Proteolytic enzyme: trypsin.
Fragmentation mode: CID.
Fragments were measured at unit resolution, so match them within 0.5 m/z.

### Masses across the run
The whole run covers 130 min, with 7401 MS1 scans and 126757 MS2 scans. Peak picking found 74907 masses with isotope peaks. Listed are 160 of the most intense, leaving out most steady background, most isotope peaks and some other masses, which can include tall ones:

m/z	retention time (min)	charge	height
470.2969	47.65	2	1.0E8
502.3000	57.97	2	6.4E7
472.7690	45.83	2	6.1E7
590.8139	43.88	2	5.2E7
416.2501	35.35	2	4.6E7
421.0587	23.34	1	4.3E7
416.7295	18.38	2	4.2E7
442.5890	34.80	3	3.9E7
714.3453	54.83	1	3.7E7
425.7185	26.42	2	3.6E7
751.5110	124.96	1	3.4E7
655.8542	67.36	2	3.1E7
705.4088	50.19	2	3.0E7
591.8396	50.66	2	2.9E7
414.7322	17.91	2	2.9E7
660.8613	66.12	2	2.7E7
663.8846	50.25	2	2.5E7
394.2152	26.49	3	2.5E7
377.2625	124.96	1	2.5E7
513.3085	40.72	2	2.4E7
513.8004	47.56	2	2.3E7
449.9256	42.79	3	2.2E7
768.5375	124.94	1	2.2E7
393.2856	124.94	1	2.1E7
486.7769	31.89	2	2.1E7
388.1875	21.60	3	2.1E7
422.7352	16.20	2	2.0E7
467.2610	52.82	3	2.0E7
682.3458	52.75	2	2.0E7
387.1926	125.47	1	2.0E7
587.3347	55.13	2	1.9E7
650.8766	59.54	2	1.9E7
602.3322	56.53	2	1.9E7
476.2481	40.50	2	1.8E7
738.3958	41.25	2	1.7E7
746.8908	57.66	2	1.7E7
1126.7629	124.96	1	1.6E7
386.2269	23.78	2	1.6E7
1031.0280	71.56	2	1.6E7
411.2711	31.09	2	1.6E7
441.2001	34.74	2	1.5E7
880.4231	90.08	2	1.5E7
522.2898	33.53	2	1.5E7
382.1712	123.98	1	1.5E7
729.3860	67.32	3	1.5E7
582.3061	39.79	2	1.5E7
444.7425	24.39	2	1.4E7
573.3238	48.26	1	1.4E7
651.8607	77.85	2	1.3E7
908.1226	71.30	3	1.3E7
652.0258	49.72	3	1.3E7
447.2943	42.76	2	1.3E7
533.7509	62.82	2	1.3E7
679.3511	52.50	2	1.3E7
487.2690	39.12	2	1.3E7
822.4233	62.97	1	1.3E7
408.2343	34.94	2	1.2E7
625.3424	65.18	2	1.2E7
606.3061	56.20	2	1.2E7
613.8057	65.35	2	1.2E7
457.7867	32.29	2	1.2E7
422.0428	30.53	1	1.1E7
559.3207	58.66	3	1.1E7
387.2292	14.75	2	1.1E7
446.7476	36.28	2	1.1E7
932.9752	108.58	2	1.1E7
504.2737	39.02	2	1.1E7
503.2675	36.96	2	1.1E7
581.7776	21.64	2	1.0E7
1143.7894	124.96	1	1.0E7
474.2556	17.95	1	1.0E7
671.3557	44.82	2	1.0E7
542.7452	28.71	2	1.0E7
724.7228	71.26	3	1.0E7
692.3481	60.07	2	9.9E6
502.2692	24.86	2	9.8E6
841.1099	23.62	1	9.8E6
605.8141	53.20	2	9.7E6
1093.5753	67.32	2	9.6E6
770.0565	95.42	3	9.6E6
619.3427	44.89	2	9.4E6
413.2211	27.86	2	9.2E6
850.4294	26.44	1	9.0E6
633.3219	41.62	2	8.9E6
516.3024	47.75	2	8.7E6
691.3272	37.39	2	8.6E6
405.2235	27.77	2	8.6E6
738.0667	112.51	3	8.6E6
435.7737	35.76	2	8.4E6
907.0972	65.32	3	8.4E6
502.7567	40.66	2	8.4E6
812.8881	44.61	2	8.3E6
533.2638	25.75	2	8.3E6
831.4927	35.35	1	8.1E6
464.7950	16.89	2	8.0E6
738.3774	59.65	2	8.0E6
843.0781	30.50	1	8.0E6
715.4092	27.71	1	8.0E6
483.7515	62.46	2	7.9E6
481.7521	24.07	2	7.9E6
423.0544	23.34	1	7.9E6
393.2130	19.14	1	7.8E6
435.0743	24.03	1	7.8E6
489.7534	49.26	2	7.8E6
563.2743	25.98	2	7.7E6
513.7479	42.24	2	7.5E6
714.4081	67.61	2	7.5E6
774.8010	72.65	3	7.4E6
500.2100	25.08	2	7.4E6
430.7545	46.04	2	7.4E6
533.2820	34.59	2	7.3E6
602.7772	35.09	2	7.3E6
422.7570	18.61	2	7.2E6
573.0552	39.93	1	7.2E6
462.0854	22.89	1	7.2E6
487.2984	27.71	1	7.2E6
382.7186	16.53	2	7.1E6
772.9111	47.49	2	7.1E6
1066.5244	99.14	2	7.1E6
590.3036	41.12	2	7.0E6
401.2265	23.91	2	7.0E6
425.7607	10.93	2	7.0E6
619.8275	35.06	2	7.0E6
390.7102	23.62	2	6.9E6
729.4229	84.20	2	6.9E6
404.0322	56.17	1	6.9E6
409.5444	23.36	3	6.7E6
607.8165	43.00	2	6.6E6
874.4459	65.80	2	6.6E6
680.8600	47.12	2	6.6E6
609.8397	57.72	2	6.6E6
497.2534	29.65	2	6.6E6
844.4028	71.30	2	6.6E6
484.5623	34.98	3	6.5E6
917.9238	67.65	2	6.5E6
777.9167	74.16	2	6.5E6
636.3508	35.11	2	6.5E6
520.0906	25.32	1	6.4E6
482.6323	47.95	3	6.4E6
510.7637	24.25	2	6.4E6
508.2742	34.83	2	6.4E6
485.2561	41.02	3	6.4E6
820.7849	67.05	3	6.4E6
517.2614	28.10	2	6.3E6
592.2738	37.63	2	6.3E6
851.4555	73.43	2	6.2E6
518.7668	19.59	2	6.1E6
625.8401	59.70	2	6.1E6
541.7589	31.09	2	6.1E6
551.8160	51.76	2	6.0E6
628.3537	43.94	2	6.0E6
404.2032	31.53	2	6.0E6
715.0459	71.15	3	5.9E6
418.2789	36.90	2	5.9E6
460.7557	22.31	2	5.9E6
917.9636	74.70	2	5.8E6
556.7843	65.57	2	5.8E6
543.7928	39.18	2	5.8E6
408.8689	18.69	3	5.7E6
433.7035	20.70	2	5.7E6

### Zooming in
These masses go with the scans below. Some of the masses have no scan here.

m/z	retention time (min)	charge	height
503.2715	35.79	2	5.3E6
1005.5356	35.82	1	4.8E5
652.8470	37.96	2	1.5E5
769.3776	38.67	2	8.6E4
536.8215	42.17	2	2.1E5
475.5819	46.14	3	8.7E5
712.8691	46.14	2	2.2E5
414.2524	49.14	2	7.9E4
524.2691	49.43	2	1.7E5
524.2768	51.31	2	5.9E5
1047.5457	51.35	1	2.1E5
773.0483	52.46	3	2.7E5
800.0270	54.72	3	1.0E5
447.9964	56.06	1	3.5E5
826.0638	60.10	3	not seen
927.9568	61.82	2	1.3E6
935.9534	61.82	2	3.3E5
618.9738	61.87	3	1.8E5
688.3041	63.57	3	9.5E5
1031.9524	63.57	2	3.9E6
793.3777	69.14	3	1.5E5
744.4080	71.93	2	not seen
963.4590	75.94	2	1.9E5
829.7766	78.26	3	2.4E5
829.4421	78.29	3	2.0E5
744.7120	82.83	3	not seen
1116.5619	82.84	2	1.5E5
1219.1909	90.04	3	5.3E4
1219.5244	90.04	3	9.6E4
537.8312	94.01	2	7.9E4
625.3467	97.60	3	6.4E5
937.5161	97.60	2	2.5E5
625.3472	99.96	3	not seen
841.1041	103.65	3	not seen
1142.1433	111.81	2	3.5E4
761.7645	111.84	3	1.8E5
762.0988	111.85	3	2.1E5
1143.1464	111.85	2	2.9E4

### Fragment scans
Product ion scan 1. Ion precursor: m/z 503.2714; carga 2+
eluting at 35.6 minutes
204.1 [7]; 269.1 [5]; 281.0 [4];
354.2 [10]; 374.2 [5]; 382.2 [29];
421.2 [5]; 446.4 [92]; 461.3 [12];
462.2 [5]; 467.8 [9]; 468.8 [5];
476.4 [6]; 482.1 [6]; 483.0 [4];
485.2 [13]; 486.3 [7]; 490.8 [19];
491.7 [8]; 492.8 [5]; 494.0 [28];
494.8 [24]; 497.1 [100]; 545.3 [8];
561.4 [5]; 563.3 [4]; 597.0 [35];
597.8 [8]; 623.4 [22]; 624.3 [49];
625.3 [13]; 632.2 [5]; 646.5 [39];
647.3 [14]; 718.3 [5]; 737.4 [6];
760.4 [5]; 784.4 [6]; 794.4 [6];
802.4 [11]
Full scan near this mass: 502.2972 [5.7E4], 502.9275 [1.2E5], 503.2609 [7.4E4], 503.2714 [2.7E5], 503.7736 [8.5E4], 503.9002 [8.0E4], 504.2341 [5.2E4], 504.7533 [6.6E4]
Assignments: y2 at 204.1, y4 at 374.2, y5 at 461.3, y6 at 624.3, y7 at 737.4, y8 at 794.4, y9++ at 446.4, b4 at 269.1, b5 at 382.2, b6 at 545.3, b7 at 632.2, b9 at 802.4, b9-H2O at 784.4, a5 at 354.2, y5 iso1 at 462.2, y6 iso1 at 625.3
Ranked matches:
- GGPGLYSGIGK, probability 0.99

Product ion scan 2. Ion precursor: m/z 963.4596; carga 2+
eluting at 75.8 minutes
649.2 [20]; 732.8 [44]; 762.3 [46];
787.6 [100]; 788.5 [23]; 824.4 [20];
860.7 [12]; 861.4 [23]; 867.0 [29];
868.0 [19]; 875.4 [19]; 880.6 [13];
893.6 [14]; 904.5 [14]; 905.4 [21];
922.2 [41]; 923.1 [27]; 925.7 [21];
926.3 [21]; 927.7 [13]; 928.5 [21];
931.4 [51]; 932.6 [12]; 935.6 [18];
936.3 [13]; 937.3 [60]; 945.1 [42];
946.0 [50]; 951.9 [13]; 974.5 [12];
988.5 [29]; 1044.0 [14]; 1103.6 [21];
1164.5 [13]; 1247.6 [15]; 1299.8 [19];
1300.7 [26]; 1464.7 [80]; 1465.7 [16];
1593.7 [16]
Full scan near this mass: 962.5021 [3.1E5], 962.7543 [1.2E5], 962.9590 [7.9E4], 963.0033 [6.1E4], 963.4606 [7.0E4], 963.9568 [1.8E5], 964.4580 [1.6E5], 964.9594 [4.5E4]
Assignments: y5 at 649.2, y6 at 762.3, y7 at 875.4, y8 at 988.5, y10 at 1247.6, y13++ at 787.6, b8 at 937.3, a14 at 1593.7
Ranked matches:
- FGFPNDC[Carbamidomethyl]VLILTDEER via the M+1 peak, probability 0.90

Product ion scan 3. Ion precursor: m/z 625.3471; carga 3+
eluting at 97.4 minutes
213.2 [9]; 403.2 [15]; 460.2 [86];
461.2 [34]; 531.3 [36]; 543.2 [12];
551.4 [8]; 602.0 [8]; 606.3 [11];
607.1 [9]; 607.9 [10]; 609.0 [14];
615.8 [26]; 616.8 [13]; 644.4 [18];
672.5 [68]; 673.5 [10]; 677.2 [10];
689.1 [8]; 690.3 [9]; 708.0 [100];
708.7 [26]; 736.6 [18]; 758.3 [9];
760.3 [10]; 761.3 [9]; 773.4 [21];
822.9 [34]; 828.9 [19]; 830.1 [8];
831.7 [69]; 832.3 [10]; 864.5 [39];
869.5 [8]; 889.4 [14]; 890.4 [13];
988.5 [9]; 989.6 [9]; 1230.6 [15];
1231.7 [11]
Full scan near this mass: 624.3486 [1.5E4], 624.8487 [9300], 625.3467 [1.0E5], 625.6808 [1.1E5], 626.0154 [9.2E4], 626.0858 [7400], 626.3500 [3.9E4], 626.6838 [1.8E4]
Assignments: y4 at 403.2, y5 at 460.2, y6 at 531.3, y7 at 644.4, y8 at 773.4, y16++ at 831.7, b2 at 213.2, b7 at 760.3, b8 at 889.4, b9 at 988.5, b10++ at 551.4, b11 at 1230.6, b11++ at 615.8, b12++ at 672.5, b13++ at 708.0, b14++ at 736.6, b16++ at 828.9, b17++ at 864.5, y5 iso1 at 461.2, b11 iso1 at 1231.7
Ranked matches:
- VLEYLAAEVLELAGNAAK, probability 0.99

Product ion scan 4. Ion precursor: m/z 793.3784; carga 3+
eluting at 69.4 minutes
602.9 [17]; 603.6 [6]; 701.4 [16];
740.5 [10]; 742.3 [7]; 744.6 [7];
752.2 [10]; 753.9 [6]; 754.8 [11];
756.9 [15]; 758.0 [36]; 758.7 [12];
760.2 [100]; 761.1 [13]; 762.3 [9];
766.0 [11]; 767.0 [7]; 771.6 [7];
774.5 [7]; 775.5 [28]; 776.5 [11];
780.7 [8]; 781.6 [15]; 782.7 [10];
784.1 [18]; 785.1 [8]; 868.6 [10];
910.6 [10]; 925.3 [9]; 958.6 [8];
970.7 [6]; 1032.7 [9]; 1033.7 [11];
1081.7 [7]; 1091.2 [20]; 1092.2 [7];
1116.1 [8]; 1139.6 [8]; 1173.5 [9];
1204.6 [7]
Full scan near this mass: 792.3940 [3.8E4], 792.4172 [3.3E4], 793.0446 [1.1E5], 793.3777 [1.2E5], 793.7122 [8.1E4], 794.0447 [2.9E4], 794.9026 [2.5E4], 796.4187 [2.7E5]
Assignments: y14++ at 744.6, y16++ at 868.6, y17++ at 925.3, y19++ at 1033.7, y20++ at 1091.2, y21++ at 1139.6, y21+++ at 760.2, b21++ at 1116.1
Ranked matches:
- VPDGC[Carbamidomethyl]IFTIVSDSC[Carbamidomethyl]HSGGLLDK via the M+1 peak, probability 0.85

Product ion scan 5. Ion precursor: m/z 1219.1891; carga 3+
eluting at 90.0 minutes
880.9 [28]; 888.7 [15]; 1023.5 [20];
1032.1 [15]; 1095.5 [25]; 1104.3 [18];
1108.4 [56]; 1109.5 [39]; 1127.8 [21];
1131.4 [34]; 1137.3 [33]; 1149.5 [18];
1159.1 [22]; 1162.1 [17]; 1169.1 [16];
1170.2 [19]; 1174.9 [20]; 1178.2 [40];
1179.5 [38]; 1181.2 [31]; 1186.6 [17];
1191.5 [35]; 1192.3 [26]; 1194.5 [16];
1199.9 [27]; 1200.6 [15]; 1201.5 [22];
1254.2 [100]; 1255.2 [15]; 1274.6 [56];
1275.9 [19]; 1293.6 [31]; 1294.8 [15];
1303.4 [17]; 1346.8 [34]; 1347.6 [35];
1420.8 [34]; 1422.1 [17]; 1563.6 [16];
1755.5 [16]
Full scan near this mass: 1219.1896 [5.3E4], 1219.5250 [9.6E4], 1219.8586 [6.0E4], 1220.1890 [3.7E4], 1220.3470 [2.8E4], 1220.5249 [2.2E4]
Assignments: y10 at 1108.4, y11 at 1179.5, y12 at 1293.6, y19++ at 1095.5, y22++ at 1254.2, y23++ at 1303.4, y24++ at 1346.8, y25++ at 1420.8, y28++ at 1563.6, b11 at 1149.5, b23++ at 1274.6, b11-H2O at 1131.4, b16 or b32++ at 1755.5, y10 iso1 at 1109.5
Ranked matches:
- NEVTSDGLFSVGEMEC[Carbamidomethyl]MGC[Carbamidomethyl]C[Carbamidomethyl]VNAPMIAVADYTK, probability 0.90

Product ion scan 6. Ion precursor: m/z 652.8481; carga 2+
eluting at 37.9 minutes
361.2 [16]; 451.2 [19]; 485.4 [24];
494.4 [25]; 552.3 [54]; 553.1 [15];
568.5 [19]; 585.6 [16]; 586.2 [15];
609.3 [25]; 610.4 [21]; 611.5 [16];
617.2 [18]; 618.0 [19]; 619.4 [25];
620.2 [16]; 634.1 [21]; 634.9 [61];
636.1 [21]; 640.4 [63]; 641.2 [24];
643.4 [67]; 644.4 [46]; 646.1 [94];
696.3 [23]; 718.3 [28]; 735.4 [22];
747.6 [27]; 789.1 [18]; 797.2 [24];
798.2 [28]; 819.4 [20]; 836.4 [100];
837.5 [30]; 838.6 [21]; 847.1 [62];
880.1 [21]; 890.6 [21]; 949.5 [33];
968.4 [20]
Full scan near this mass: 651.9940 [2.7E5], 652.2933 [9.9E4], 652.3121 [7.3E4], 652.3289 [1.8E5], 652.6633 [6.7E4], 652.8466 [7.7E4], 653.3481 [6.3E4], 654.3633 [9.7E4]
Assignments: y6 at 735.4, y7 at 836.4, y8 at 949.5, y6-NH3 at 718.3, y7-NH3 at 819.4, b4-H2O at 451.2, b5-H2O at 552.3, precursor-H2O++ at 643.4, b5-H2O iso1 at 553.1, y7 iso1 at 837.5
Ranked matches:
- ELLITC[Carbamidomethyl]TQAQK, probability 0.65

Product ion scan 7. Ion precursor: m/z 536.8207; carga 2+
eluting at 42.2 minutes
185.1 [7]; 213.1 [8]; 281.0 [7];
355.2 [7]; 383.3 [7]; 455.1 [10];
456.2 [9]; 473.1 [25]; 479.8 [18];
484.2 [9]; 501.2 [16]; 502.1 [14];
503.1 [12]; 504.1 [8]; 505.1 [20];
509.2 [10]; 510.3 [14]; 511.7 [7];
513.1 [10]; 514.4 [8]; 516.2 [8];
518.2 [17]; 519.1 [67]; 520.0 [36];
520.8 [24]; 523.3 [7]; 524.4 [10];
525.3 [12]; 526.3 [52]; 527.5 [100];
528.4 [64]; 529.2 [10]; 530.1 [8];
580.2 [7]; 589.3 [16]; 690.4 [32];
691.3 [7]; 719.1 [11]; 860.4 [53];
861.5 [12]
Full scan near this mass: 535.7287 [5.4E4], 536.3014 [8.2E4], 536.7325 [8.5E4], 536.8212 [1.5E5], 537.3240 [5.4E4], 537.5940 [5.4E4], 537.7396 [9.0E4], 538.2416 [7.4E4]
Assignments: y7 at 589.3, y8 at 690.4, y10 at 860.4, b2 at 213.1, b4 at 383.3, b5 at 484.2, b6-H2O at 523.3, b7-H2O at 580.2, a2 at 185.1, a4 at 355.2, precursor-H2O++ at 527.5, y8 iso1 at 691.3, y10 iso1 at 861.5
Ranked matches:
- IVGLTGGIASGK, probability 0.45
- LVGLTGGIASGK, probability 0.45
The sequence fits with Ile and with Leu.

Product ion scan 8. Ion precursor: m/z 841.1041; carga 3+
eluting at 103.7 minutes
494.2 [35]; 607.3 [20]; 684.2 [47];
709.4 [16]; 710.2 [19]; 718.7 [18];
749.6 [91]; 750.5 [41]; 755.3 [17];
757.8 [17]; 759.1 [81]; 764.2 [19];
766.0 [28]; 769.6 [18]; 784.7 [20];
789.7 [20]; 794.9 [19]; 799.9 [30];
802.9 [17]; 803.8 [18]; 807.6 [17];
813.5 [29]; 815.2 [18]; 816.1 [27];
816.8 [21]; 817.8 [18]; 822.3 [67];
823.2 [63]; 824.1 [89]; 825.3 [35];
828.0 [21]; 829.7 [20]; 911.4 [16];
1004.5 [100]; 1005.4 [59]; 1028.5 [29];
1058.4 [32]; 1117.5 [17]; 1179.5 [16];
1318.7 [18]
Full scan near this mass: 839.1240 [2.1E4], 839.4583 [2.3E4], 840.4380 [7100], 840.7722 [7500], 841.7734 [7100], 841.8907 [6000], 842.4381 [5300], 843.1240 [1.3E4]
Assignments: y9 at 1004.5, y10 at 1117.5, y13++ at 710.2, y14++ at 802.9, b14-H2O++ at 749.6, y9 iso1 at 1005.4
Ranked matches:
- VSAEASLEQWITSLPFITVGENK via the M+2 peak, probability 0.20
- VSAEASLEQ[Deamidated]WITSLPFITVGENK via the M+1 peak, probability 0.20
Deamidation and a 13C precursor both add about 1 Da.

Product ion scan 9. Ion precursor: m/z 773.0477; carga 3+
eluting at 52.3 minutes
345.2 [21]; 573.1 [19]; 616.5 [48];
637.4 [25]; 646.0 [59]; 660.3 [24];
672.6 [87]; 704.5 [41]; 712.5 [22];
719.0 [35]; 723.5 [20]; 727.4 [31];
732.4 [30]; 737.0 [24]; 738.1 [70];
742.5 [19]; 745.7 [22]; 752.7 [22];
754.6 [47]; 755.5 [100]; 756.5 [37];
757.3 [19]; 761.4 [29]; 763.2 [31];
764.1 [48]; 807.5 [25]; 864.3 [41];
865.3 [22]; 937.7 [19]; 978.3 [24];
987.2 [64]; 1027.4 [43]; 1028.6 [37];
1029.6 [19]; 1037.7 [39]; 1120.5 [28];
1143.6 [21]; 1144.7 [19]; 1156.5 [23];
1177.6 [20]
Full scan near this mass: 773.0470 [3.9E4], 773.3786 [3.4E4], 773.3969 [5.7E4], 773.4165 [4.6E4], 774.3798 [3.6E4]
Assignments: y3 at 345.2, y7 at 864.3, y8 at 1027.4, y9 at 1156.5, b11++ at 646.0, b12++ at 727.4, b15++ at 937.7, b16++ at 987.2, b17++ at 1037.7, b10-H2O at 1143.6, y6 or b6 at 704.5, y13++ or b13++ at 807.5, y7 iso1 at 865.3, b10-H2O iso1 at 1144.7
Ranked matches:
- ILNHLITNQNEYC[Carbamidomethyl]MEVTPK, probability 0.99

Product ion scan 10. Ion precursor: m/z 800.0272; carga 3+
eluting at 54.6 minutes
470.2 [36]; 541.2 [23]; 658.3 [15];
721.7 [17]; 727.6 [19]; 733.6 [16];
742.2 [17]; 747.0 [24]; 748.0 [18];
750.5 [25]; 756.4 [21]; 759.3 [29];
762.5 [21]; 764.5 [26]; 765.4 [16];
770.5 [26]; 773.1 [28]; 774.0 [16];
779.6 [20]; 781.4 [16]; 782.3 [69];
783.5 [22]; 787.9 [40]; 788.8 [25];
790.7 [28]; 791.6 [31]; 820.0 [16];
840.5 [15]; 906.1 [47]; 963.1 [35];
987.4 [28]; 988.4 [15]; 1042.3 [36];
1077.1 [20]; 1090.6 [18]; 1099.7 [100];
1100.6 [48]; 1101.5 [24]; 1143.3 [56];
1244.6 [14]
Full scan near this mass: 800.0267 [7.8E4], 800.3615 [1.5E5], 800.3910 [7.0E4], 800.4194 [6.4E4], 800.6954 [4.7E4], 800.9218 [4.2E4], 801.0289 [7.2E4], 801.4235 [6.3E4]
Assignments: y6 at 782.3, y13++ at 770.5, y14++ at 820.0, y16++ at 906.1, y17++ at 963.1, y19++ at 1042.3, y20++ at 1099.7, y20+++ at 733.6, y21++ at 1143.3, y21+++ at 762.5, b20++ at 1077.1, y20-H2O++ at 1090.6
Ranked matches:
- ISDGTNGDVAADSYHLYEEDVK, probability 0.90

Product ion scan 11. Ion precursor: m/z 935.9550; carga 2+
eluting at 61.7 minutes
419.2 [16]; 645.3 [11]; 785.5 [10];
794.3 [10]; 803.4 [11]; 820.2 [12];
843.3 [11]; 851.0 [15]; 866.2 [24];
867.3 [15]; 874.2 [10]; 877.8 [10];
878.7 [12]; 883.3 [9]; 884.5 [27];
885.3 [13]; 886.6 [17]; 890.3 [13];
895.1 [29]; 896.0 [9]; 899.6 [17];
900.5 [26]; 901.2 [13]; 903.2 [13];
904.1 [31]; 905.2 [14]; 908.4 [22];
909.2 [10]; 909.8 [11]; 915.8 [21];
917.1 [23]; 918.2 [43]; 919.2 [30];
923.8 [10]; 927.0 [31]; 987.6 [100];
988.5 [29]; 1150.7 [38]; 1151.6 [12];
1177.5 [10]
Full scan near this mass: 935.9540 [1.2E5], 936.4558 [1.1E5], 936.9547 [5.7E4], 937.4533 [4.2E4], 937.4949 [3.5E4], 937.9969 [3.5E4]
Assignments: y4 at 419.2, y6 at 645.3, y8 at 803.4, y9 at 890.3, y10 at 987.6, y11 at 1150.7, y16++ at 851.0, b8 at 884.5, y15++ or y8-H2O at 785.5, precursor-H2O++ at 927.0, b8 iso1 at 885.3, y10 iso1 at 988.5, y11 iso1 at 1151.6
Ranked matches:
- LGMGTNM[Oxidation]YPSSALLGQSK, probability 0.75
- LGM[Oxidation]GTNMYPSSALLGQSK, probability 0.15
The doubt is over which residue is modified.

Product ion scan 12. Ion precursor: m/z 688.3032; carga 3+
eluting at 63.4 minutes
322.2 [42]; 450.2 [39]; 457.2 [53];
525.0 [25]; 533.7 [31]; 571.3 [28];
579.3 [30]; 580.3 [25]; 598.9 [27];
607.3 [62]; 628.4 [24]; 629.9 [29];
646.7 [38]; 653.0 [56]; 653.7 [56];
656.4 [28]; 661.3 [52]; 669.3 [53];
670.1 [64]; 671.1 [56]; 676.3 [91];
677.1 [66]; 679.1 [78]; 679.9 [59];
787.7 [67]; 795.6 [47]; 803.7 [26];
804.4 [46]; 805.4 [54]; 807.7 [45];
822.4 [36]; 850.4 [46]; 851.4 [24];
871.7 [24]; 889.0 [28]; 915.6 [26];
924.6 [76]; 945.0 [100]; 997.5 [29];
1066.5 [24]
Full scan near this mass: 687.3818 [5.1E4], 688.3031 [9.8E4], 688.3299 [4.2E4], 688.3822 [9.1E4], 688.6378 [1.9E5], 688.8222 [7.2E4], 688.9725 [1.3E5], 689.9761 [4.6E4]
Assignments: y2 at 322.2, y3 at 450.2, y4 at 579.3, y6 at 822.4, y8 at 1066.5, y8++ at 533.7, y9++ at 607.3, y12++ at 803.7, y14++ at 889.0, y15++ at 924.6, b5 at 457.2, b8 at 850.4, b9 at 997.5, b14++ at 807.7, b15++ at 871.7, b16++ at 945.0, y15-H2O++ at 915.6, y8-H2O++ or y8-NH3++ at 525.0, b8 iso1 at 851.4
Ranked matches:
- SQAGLTEYFDEENEQFR, probability 0.99

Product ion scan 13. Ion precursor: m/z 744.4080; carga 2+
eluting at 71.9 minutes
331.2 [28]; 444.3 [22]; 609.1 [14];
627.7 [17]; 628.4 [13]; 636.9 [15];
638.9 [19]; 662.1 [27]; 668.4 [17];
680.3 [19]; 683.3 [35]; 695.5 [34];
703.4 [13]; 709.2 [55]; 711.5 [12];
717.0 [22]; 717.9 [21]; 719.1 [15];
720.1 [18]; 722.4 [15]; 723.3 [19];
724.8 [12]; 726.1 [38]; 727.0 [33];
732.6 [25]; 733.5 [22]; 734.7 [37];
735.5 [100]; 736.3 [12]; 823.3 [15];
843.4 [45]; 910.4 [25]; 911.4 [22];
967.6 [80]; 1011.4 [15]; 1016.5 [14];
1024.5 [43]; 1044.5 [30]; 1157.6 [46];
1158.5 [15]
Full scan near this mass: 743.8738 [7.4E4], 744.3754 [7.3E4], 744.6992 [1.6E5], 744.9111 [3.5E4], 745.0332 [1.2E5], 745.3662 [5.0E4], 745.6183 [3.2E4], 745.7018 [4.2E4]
Assignments: y3 at 331.2, y4 at 444.3, y14++ at 709.2, b11 at 1044.5, b12 at 1157.6, a11 at 1016.5, precursor-H2O++ at 735.5, b12 iso1 at 1158.5
Ranked matches:
- AAILDGDVAAFLPSK, probability 0.90

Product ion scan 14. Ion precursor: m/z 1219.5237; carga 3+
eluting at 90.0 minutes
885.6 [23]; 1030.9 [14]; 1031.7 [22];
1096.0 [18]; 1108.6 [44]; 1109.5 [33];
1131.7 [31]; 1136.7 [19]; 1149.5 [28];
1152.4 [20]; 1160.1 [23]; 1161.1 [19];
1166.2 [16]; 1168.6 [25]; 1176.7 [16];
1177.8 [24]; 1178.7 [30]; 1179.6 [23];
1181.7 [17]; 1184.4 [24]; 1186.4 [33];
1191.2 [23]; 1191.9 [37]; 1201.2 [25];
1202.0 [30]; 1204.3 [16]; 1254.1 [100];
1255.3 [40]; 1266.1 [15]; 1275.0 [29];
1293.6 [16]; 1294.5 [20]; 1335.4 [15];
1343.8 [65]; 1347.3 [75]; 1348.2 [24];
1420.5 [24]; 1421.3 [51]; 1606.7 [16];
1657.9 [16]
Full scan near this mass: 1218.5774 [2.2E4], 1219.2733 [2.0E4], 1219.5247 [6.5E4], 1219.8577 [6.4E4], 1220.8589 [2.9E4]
Assignments: y10 at 1108.6, y12 at 1293.6, y16++ at 885.6, y18++ at 1030.9, y19++ at 1096.0, y22++ at 1254.1, y24++ at 1347.3, y25++ at 1420.5, y29++ at 1606.7, b11 at 1149.5, b13 at 1335.4, y23-H2O++ at 1294.5, y10 iso1 at 1109.5
Ranked matches:
- NEVTSDGLFSVGEMEC[Carbamidomethyl]MGC[Carbamidomethyl]C[Carbamidomethyl]VNAPMIAVADYTK via the M+1 peak, probability 0.90

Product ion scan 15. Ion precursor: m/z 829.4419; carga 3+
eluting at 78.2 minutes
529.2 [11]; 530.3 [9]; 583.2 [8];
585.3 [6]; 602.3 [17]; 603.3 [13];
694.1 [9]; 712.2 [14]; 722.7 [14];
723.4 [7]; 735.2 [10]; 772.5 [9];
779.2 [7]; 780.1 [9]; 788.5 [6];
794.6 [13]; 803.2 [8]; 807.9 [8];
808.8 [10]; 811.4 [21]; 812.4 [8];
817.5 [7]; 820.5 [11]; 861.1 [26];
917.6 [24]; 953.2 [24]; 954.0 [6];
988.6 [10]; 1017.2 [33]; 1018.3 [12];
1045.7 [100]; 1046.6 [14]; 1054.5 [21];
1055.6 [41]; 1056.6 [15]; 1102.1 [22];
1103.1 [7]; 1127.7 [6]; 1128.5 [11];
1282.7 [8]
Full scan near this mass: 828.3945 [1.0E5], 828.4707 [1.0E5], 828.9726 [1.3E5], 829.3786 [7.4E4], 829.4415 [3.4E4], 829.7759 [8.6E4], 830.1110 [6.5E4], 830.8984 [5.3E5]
Assignments: y15++ at 861.1, y16++ at 917.6, y17++ at 953.2, y18++ at 988.6, y19++ at 1017.2, y20++ at 1045.7, y21++ at 1102.1, y21+++ at 735.2, y10-H2O at 1127.7, y10-NH3 at 1128.5
Ranked matches:
- LGLLGGAALYLGNQTLYNVEGGHR, probability 0.90

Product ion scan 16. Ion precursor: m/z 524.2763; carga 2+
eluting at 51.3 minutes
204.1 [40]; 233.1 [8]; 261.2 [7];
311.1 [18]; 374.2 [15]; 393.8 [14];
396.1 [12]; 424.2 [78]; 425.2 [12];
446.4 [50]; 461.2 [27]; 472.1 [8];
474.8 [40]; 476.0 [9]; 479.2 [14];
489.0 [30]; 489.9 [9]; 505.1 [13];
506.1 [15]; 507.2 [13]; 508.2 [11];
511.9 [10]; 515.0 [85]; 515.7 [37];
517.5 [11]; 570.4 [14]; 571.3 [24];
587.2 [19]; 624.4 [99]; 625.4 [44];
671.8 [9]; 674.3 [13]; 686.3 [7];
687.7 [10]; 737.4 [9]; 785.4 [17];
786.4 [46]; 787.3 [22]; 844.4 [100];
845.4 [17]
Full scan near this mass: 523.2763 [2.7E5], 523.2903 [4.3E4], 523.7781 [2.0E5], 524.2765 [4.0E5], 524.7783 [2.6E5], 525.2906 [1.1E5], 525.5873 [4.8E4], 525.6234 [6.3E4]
Compared with scan 1, the neutral mass is about 42.01 Da heavier. Recurring here: scan 1's y2, y4, y5, y6, y7 and y9++. Moved by the same mass: that scan's b4 to 311.1, b5 to 424.2, b6 to 587.2, b7 to 674.3, b9 to 844.4.
Assignments: y2 at 204.1, y4 at 374.2, y5 at 461.2, y6 at 624.4, y7 at 737.4, y9++ at 446.4, y10++ at 474.8, b4 at 311.1, b5 at 424.2, b6 at 587.2, b7 at 674.3, b9 at 844.4, a5 at 396.1, precursor-H2O++ at 515.0, b5 iso1 at 425.2, y6 iso1 at 625.4, b9 iso1 at 845.4
Ranked matches:
- [Acetyl]-GGPGLYSGIGK, probability 0.99

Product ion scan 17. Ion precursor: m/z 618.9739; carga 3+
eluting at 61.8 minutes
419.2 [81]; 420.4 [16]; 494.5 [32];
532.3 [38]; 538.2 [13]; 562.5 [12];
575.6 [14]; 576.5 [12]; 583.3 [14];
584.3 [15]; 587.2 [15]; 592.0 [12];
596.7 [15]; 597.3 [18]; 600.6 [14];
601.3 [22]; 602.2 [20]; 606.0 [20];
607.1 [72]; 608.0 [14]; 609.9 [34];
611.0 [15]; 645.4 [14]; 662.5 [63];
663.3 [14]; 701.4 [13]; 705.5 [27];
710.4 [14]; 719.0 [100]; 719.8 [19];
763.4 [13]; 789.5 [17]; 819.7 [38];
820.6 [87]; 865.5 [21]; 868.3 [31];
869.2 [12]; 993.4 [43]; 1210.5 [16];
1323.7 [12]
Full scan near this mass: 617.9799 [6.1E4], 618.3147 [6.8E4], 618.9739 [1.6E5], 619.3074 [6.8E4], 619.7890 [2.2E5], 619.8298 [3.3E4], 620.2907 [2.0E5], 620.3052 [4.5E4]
Assignments: y4 at 419.2, y5 at 532.3, y6 at 645.4, y10++ at 494.5, b8 at 868.3, b12 at 1210.5, b12++ at 606.0, b13 at 1323.7, b13++ at 662.5, b14++ at 719.0, b12-H2O++ at 596.7, y4 iso1 at 420.4, b8 iso1 at 869.2
Ranked matches:
- LGMGTNMYPSSALLGQSK, probability 0.90

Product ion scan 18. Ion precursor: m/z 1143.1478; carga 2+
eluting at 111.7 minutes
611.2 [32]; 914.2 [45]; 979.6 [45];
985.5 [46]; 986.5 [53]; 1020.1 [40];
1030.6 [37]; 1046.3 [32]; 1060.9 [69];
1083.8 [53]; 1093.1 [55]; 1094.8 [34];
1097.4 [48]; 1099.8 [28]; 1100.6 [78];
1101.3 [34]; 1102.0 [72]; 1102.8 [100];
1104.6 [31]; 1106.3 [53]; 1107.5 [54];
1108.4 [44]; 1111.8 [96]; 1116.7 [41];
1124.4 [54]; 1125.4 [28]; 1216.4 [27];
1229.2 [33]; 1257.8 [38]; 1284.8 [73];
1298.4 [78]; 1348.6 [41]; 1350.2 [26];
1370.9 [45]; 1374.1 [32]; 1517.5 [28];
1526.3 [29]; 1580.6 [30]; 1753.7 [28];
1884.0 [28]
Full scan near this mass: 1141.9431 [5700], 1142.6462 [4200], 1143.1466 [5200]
Assignments: nothing assigned
Ranked matches: no reliable match

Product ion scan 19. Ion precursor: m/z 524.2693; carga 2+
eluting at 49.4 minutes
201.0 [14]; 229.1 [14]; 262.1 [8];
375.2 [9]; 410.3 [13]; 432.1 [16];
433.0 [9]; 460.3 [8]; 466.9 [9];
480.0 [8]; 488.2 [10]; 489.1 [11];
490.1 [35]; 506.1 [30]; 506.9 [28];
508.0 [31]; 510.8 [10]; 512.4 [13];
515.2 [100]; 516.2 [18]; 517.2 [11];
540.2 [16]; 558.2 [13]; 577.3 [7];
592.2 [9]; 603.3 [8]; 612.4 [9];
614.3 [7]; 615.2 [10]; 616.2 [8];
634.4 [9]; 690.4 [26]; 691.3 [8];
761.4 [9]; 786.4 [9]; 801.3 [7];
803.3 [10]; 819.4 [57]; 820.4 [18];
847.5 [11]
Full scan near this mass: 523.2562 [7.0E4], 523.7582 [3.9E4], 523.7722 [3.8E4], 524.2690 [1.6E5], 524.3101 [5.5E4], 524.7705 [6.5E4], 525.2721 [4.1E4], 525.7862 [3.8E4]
Assignments: y2 at 262.1, y3 at 375.2, y4 at 490.1, y5 at 603.3, y6 at 690.4, y7 at 819.4, y7++ at 410.3, y8++ at 466.9, b2 at 229.1, b5 at 558.2, b7 at 786.4, y7-H2O at 801.3, b5-H2O at 540.2, a2 at 201.0, precursor-H2O++ at 515.2, y6 iso1 at 691.3, y7 iso1 at 820.4
Ranked matches:
- DIESLDLSR, probability 0.99

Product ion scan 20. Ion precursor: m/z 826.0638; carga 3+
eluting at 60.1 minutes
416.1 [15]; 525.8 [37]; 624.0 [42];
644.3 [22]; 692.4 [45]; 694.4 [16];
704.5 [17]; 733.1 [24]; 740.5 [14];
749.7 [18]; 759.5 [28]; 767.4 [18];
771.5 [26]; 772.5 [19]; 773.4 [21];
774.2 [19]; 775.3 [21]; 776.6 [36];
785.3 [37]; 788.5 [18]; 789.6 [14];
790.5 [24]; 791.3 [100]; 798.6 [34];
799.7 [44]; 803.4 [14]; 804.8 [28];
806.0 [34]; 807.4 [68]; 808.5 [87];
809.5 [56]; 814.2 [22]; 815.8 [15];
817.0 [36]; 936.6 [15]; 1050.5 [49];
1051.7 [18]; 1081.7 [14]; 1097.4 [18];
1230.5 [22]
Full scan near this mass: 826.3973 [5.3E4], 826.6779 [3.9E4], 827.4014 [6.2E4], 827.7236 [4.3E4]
Assignments: y4 at 416.1, y6 at 644.3, y7 at 807.4, y8 at 936.6, y9 at 1050.5, y9++ at 525.8, y11++ at 624.0, y15++ at 803.4, b11 at 1230.5, y9 iso1 at 1051.7
Ranked matches:
- FKDGYM[Oxidation]ISSGQPVNEYIDAAVR, probability 0.90

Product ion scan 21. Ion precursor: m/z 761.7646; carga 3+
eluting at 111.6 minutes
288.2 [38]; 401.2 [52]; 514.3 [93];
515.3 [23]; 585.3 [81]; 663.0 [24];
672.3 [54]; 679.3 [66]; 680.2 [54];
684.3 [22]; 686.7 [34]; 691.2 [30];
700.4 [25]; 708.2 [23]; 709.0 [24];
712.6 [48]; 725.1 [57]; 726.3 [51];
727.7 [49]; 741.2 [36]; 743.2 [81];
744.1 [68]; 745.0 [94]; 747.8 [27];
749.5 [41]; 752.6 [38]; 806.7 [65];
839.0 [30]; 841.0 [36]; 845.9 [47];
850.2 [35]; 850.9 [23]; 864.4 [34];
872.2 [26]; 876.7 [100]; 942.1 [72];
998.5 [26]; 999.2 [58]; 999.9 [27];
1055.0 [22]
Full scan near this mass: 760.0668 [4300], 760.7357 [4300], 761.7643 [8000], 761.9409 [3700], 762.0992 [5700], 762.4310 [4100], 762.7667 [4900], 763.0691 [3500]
Assignments: y2 at 288.2, y3 at 401.2, y4 at 514.3, y5 at 585.3, y6 at 672.3, b7 at 700.4, b16++ at 806.7, b17++ at 850.2, b19++ at 942.1, b20++ at 998.5, b21++ at 1055.0, b17-H2O++ at 841.0, y4 iso1 at 515.3
Ranked matches:
- LVDDVSALTLAEAAELSALLLR, probability 0.90

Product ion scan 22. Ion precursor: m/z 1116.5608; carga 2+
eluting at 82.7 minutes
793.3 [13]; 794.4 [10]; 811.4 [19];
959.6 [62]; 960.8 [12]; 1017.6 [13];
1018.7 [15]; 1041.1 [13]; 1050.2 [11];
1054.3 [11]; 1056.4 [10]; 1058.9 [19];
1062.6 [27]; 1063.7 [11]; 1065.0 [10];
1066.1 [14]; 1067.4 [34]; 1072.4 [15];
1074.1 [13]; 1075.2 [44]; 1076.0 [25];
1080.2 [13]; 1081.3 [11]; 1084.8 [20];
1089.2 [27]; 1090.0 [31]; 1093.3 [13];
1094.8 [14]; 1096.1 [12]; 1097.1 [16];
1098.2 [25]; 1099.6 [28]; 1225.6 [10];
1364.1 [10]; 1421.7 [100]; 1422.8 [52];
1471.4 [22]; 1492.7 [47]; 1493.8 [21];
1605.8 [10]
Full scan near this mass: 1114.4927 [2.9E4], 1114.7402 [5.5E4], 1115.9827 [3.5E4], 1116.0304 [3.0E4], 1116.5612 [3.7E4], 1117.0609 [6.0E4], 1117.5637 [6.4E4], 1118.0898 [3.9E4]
Assignments: y11 at 1225.6, y13 at 1421.7, y14 at 1492.7, y15 at 1605.8, y18++ at 959.6, b8 at 811.4, b8-H2O at 793.3, y13 iso1 at 1422.8, y14 iso1 at 1493.8
Ranked matches:
- EGQPSQLAPVDFFVSTVDPAK, probability 0.90

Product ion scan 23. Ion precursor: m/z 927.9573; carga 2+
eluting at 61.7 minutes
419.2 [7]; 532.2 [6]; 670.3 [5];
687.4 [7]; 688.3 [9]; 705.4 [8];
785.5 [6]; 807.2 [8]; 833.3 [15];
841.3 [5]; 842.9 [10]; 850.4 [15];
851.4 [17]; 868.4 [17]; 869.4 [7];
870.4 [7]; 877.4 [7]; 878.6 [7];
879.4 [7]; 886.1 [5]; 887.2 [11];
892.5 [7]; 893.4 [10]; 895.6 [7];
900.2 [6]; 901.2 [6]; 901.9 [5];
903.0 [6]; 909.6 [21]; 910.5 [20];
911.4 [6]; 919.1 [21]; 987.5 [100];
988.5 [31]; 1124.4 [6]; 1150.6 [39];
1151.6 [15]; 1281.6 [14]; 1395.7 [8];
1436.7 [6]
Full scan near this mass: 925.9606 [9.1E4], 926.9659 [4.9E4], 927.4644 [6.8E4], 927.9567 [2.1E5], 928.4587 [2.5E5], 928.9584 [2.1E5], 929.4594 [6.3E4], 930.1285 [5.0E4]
Same neutral mass as scan 17, in a different charge state and at about the same time. Shared peaks include scan 17's b8, y4 and y5.
Assignments: y4 at 419.2, y5 at 532.2, y10 at 987.5, y11 at 1150.6, y12 at 1281.6, y13 at 1395.7, y16++ at 842.9, b7 at 705.4, b8 at 868.4, b14 at 1436.7, y8-H2O at 785.5, b7-H2O at 687.4, b7-NH3 at 688.3, b8-H2O at 850.4, b8-NH3 at 851.4, precursor-H2O++ at 919.1, b8 iso1 at 869.4, y10 iso1 at 988.5, y11 iso1 at 1151.6
Ranked matches:
- LGMGTNMYPSSALLGQSK, probability 0.90

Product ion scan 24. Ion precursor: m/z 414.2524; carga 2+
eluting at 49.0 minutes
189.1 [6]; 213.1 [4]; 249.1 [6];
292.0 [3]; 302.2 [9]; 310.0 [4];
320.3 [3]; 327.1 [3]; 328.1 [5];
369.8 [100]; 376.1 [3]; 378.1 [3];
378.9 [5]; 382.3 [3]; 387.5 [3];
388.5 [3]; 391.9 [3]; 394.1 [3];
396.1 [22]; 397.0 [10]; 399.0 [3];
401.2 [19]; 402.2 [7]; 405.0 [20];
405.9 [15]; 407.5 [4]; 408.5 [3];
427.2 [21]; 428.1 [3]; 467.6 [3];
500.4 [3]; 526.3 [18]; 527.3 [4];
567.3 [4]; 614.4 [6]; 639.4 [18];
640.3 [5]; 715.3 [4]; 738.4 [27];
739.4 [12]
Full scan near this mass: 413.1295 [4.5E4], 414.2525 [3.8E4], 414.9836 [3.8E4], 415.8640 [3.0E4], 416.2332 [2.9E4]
Assignments: y2 at 189.1, y3 at 302.2, y4 at 401.2, y5 at 500.4, b5 at 328.1, b6 at 427.2, b7 at 526.3, b8 at 639.4, b9 at 738.4, y9-H2O++ or b9++ at 369.8, precursor-H2O++ at 405.0, y4 iso1 at 402.2, b6 iso1 at 428.1, b7 iso1 at 527.3, b8 iso1 at 640.3, b9 iso1 at 739.4
Ranked matches:
- AAGGAVVLVA, probability 0.99

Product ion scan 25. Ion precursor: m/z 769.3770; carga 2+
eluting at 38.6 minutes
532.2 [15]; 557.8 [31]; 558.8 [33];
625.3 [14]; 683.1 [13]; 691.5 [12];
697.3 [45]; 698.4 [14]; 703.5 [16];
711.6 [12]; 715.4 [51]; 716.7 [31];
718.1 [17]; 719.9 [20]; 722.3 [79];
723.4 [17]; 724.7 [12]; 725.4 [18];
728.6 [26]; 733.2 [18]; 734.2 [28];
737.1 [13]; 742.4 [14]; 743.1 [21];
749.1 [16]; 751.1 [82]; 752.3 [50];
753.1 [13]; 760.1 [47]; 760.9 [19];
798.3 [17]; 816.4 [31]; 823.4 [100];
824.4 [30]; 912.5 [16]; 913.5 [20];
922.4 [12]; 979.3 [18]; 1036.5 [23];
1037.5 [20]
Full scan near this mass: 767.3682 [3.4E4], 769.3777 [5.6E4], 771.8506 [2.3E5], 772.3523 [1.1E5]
Assignments: y5 at 625.3, y6 at 722.3, y7 at 823.4, y8 at 922.4, y9 at 979.3, y10 at 1036.5, b8 at 715.4, b9 at 816.4, b10 at 913.5, b8-H2O at 697.3, b9-H2O at 798.3, precursor-H2O++ at 760.1, b8-H2O iso1 at 698.4, y6 iso1 at 723.4, y7 iso1 at 824.4
Ranked matches:
- AATEEGGVTPSIYSR, probability 0.99

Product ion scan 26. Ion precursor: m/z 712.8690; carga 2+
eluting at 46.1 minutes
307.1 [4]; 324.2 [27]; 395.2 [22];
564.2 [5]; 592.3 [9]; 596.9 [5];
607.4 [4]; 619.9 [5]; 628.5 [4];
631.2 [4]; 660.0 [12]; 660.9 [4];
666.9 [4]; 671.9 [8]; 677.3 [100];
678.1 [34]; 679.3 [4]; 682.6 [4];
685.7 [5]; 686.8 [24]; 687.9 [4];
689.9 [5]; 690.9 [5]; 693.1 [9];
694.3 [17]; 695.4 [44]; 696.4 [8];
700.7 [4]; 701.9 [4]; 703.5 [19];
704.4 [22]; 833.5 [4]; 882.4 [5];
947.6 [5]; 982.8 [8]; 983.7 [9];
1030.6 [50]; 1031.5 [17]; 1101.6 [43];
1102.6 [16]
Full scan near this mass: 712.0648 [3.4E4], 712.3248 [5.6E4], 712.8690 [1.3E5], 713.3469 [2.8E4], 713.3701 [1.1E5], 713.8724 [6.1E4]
Assignments: y5 at 592.3, y9 at 1030.6, y10 at 1101.6, y11++ at 619.9, b2 at 324.2, b3 at 395.2, b7 at 833.5, b8 at 947.6, b2-NH3 at 307.1, y9 iso1 at 1031.5, y10 iso1 at 1102.6
Ranked matches:
- WHAPLIDNPAYK, probability 0.90

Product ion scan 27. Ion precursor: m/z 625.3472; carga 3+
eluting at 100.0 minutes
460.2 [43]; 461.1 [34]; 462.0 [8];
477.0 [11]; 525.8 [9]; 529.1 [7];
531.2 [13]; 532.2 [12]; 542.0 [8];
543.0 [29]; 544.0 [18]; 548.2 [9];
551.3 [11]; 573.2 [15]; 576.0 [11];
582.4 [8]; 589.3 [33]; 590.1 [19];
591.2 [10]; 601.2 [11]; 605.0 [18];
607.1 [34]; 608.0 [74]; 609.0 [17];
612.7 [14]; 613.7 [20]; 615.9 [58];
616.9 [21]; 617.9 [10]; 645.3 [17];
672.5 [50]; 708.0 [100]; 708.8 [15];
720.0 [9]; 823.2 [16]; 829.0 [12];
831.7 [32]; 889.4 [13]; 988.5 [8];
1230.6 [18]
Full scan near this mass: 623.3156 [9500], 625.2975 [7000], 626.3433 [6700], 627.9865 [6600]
Same precursor as scan 3, but 3 min later. Recurring here: that scan's b11, b11++, b12++, b13++, b16++, y5, y6 and y16++.
Assignments: y5 at 460.2, y6 at 531.2, y16++ at 831.7, b8 at 889.4, b9 at 988.5, b10++ at 551.3, b11 at 1230.6, b11++ at 615.9, b12++ at 672.5, b13++ at 708.0, b16++ at 829.0, b10-H2O++ at 542.0, b11-H2O++ at 607.1
Ranked matches:
- VLEYLAAEVLELAGNAAK, probability 0.90

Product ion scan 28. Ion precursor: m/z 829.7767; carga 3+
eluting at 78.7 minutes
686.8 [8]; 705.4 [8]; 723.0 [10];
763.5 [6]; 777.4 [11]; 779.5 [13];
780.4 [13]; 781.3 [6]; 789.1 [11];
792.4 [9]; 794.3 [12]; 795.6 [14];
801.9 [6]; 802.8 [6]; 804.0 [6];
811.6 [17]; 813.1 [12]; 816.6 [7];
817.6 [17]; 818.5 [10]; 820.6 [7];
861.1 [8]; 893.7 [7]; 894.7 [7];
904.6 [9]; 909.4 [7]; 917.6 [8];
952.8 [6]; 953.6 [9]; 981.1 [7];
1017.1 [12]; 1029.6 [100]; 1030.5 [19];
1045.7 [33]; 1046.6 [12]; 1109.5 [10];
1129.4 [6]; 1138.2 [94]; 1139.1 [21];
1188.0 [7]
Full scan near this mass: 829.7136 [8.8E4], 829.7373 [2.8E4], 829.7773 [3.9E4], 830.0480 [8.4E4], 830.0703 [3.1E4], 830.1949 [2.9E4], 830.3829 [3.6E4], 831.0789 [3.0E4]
Assignments: y13++ at 723.0, y14++ at 779.5, y15++ at 861.1, y16++ at 917.6, y19++ at 1017.1, y20++ at 1045.7
Ranked matches:
- LGLLGGAALYLGNQTLYNVEGGHR via the M+1 peak, probability 0.90

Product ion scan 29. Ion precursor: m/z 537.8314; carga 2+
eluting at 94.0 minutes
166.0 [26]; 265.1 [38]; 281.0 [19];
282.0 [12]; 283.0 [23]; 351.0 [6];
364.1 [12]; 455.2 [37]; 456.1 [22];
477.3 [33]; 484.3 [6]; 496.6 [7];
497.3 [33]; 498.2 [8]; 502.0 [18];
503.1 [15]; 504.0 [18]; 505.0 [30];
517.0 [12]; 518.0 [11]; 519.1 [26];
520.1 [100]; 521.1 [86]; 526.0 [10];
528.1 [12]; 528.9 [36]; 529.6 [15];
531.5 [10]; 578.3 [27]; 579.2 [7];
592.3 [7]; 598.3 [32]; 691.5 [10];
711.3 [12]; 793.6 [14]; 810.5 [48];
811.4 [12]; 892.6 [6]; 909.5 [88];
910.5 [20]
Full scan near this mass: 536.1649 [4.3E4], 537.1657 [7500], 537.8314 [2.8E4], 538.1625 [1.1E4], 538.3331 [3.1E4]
Assignments: y1 at 166.0, y2 at 265.1, y3 at 364.1, y4 at 477.3, y5 at 578.3, y6 at 691.5, b5 at 497.3, b6 at 598.3, b7 at 711.3, b8 at 810.5, b9 at 909.5, b9-NH3 at 892.6, precursor-H2O++ at 528.9, b5 iso1 at 498.2, y5 iso1 at 579.2, b8 iso1 at 811.4, b9 iso1 at 910.5
Ranked matches:
- IGNVLTLVVF, probability 0.99

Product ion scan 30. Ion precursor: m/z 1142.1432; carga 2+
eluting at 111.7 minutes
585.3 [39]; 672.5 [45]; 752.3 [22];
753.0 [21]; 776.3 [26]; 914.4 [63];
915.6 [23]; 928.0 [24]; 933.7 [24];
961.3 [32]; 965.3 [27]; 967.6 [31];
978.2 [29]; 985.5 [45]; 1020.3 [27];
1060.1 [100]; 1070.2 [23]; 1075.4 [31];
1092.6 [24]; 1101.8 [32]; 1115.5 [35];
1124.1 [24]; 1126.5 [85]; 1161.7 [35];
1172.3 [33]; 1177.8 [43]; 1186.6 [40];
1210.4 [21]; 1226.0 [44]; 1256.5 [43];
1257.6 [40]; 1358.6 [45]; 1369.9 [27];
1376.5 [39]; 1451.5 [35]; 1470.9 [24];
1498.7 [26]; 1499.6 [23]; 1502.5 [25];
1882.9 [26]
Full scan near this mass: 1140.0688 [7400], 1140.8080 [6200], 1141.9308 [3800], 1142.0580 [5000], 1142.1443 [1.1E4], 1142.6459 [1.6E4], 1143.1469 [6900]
Assignments: y5 at 585.3, y6 at 672.5, y9 at 985.5, y12 at 1256.5, y13 at 1369.9, y14 at 1470.9, b15 at 1498.7, b19 at 1882.9, y8 or b9 at 914.4, y12 iso1 at 1257.6, b15 iso1 at 1499.6
Ranked matches:
- LVDDVSALTLAEAAELSALLLR, probability 0.90

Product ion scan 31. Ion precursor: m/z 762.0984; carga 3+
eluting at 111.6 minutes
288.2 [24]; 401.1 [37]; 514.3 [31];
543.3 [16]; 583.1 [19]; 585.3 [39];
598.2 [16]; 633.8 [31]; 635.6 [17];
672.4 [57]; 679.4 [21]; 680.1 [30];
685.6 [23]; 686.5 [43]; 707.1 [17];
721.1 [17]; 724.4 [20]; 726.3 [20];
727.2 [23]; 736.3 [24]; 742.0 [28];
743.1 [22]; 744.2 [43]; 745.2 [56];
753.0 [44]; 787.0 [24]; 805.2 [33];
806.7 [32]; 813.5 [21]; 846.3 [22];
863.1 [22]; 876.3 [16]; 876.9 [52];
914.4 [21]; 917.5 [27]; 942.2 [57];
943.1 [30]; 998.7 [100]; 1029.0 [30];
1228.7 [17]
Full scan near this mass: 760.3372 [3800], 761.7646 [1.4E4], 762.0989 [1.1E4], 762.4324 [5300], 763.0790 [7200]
Assignments: y2 at 288.2, y3 at 401.1, y4 at 514.3, y5 at 585.3, y6 at 672.4, y14++ at 736.3, b8 at 813.5, b16++ at 806.7, b19++ at 942.2, b20++ at 998.7, y13++ or b14++ at 685.6, b9 or y8 at 914.4
Ranked matches:
- LVDDVSALTLAEAAELSALLLR via the M+1 peak, probability 0.90

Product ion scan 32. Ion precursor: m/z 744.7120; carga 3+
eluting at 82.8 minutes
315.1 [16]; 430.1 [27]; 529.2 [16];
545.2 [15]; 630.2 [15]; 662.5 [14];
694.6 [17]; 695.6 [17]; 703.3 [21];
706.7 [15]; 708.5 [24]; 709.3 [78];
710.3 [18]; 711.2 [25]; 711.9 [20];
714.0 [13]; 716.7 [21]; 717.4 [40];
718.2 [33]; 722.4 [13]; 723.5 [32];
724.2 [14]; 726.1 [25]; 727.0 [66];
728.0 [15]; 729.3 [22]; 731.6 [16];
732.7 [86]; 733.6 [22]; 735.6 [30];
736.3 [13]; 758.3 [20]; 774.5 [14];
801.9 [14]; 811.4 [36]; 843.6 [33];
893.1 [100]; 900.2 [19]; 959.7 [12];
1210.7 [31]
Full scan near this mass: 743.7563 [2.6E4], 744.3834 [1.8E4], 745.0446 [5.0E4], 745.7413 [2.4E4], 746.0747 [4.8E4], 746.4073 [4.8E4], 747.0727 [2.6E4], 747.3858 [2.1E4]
Assignments: y4 at 430.1, y5 at 529.2, y6 at 630.2, y7 at 717.4, y13++ at 711.2, b8 at 811.4, b13++ at 709.3, b14++ at 758.3, b15++ at 801.9, b7-H2O at 722.4, b16-H2O++ at 843.6, b17-H2O++ at 893.1, y3 or b3 at 315.1, y18++ or b18++ at 959.7
Ranked matches:
- EGQPSQLAPVDFFVSTVDPAK, probability 0.90

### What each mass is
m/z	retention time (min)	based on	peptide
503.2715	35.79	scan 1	GGPGLYSGIGK
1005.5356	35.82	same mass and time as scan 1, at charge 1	GGPGLYSGIGK
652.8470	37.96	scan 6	ELLITC[Carbamidomethyl]TQAQK (uncertain)
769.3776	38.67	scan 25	AATEEGGVTPSIYSR
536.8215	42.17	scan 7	IVGLTGGIASGK (I or L uncertain)
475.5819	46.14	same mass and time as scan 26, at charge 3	WHAPLIDNPAYK
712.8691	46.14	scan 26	WHAPLIDNPAYK
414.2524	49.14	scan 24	AAGGAVVLVA
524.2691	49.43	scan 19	DIESLDLSR
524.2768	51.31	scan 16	[Acetyl]-GGPGLYSGIGK
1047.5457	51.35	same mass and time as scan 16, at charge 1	[Acetyl]-GGPGLYSGIGK
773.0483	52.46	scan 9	ILNHLITNQNEYC[Carbamidomethyl]MEVTPK
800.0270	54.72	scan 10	ISDGTNGDVAADSYHLYEEDVK
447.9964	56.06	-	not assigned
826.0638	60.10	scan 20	FKDGYM[Oxidation]ISSGQPVNEYIDAAVR
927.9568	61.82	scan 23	LGMGTNMYPSSALLGQSK
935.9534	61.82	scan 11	LGMGTNM[Oxidation]YPSSALLGQSK (site uncertain)
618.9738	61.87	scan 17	LGMGTNMYPSSALLGQSK
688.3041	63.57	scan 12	SQAGLTEYFDEENEQFR
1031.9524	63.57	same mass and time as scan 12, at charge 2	SQAGLTEYFDEENEQFR
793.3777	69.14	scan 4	VPDGC[Carbamidomethyl]IFTIVSDSC[Carbamidomethyl]HSGGLLDK via the M+1 peak
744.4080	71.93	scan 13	AAILDGDVAAFLPSK
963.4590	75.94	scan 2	FGFPNDC[Carbamidomethyl]VLILTDEER via the M+1 peak
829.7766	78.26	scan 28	LGLLGGAALYLGNQTLYNVEGGHR via the M+1 peak
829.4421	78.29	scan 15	LGLLGGAALYLGNQTLYNVEGGHR
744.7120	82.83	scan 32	EGQPSQLAPVDFFVSTVDPAK
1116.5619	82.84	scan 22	EGQPSQLAPVDFFVSTVDPAK
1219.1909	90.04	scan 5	NEVTSDGLFSVGEMEC[Carbamidomethyl]MGC[Carbamidomethyl]C[Carbamidomethyl]VNAPMIAVADYTK
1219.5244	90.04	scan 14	NEVTSDGLFSVGEMEC[Carbamidomethyl]MGC[Carbamidomethyl]C[Carbamidomethyl]VNAPMIAVADYTK via the M+1 peak
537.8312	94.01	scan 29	IGNVLTLVVF
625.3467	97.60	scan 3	VLEYLAAEVLELAGNAAK
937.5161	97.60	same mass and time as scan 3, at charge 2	VLEYLAAEVLELAGNAAK
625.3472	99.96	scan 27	VLEYLAAEVLELAGNAAK
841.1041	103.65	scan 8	VSAEASLEQWITSLPFITVGENK via the M+2 peak (only a guess)
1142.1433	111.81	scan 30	LVDDVSALTLAEAAELSALLLR
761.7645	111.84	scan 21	LVDDVSALTLAEAAELSALLLR
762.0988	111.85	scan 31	LVDDVSALTLAEAAELSALLLR via the M+1 peak
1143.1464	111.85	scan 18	not assigned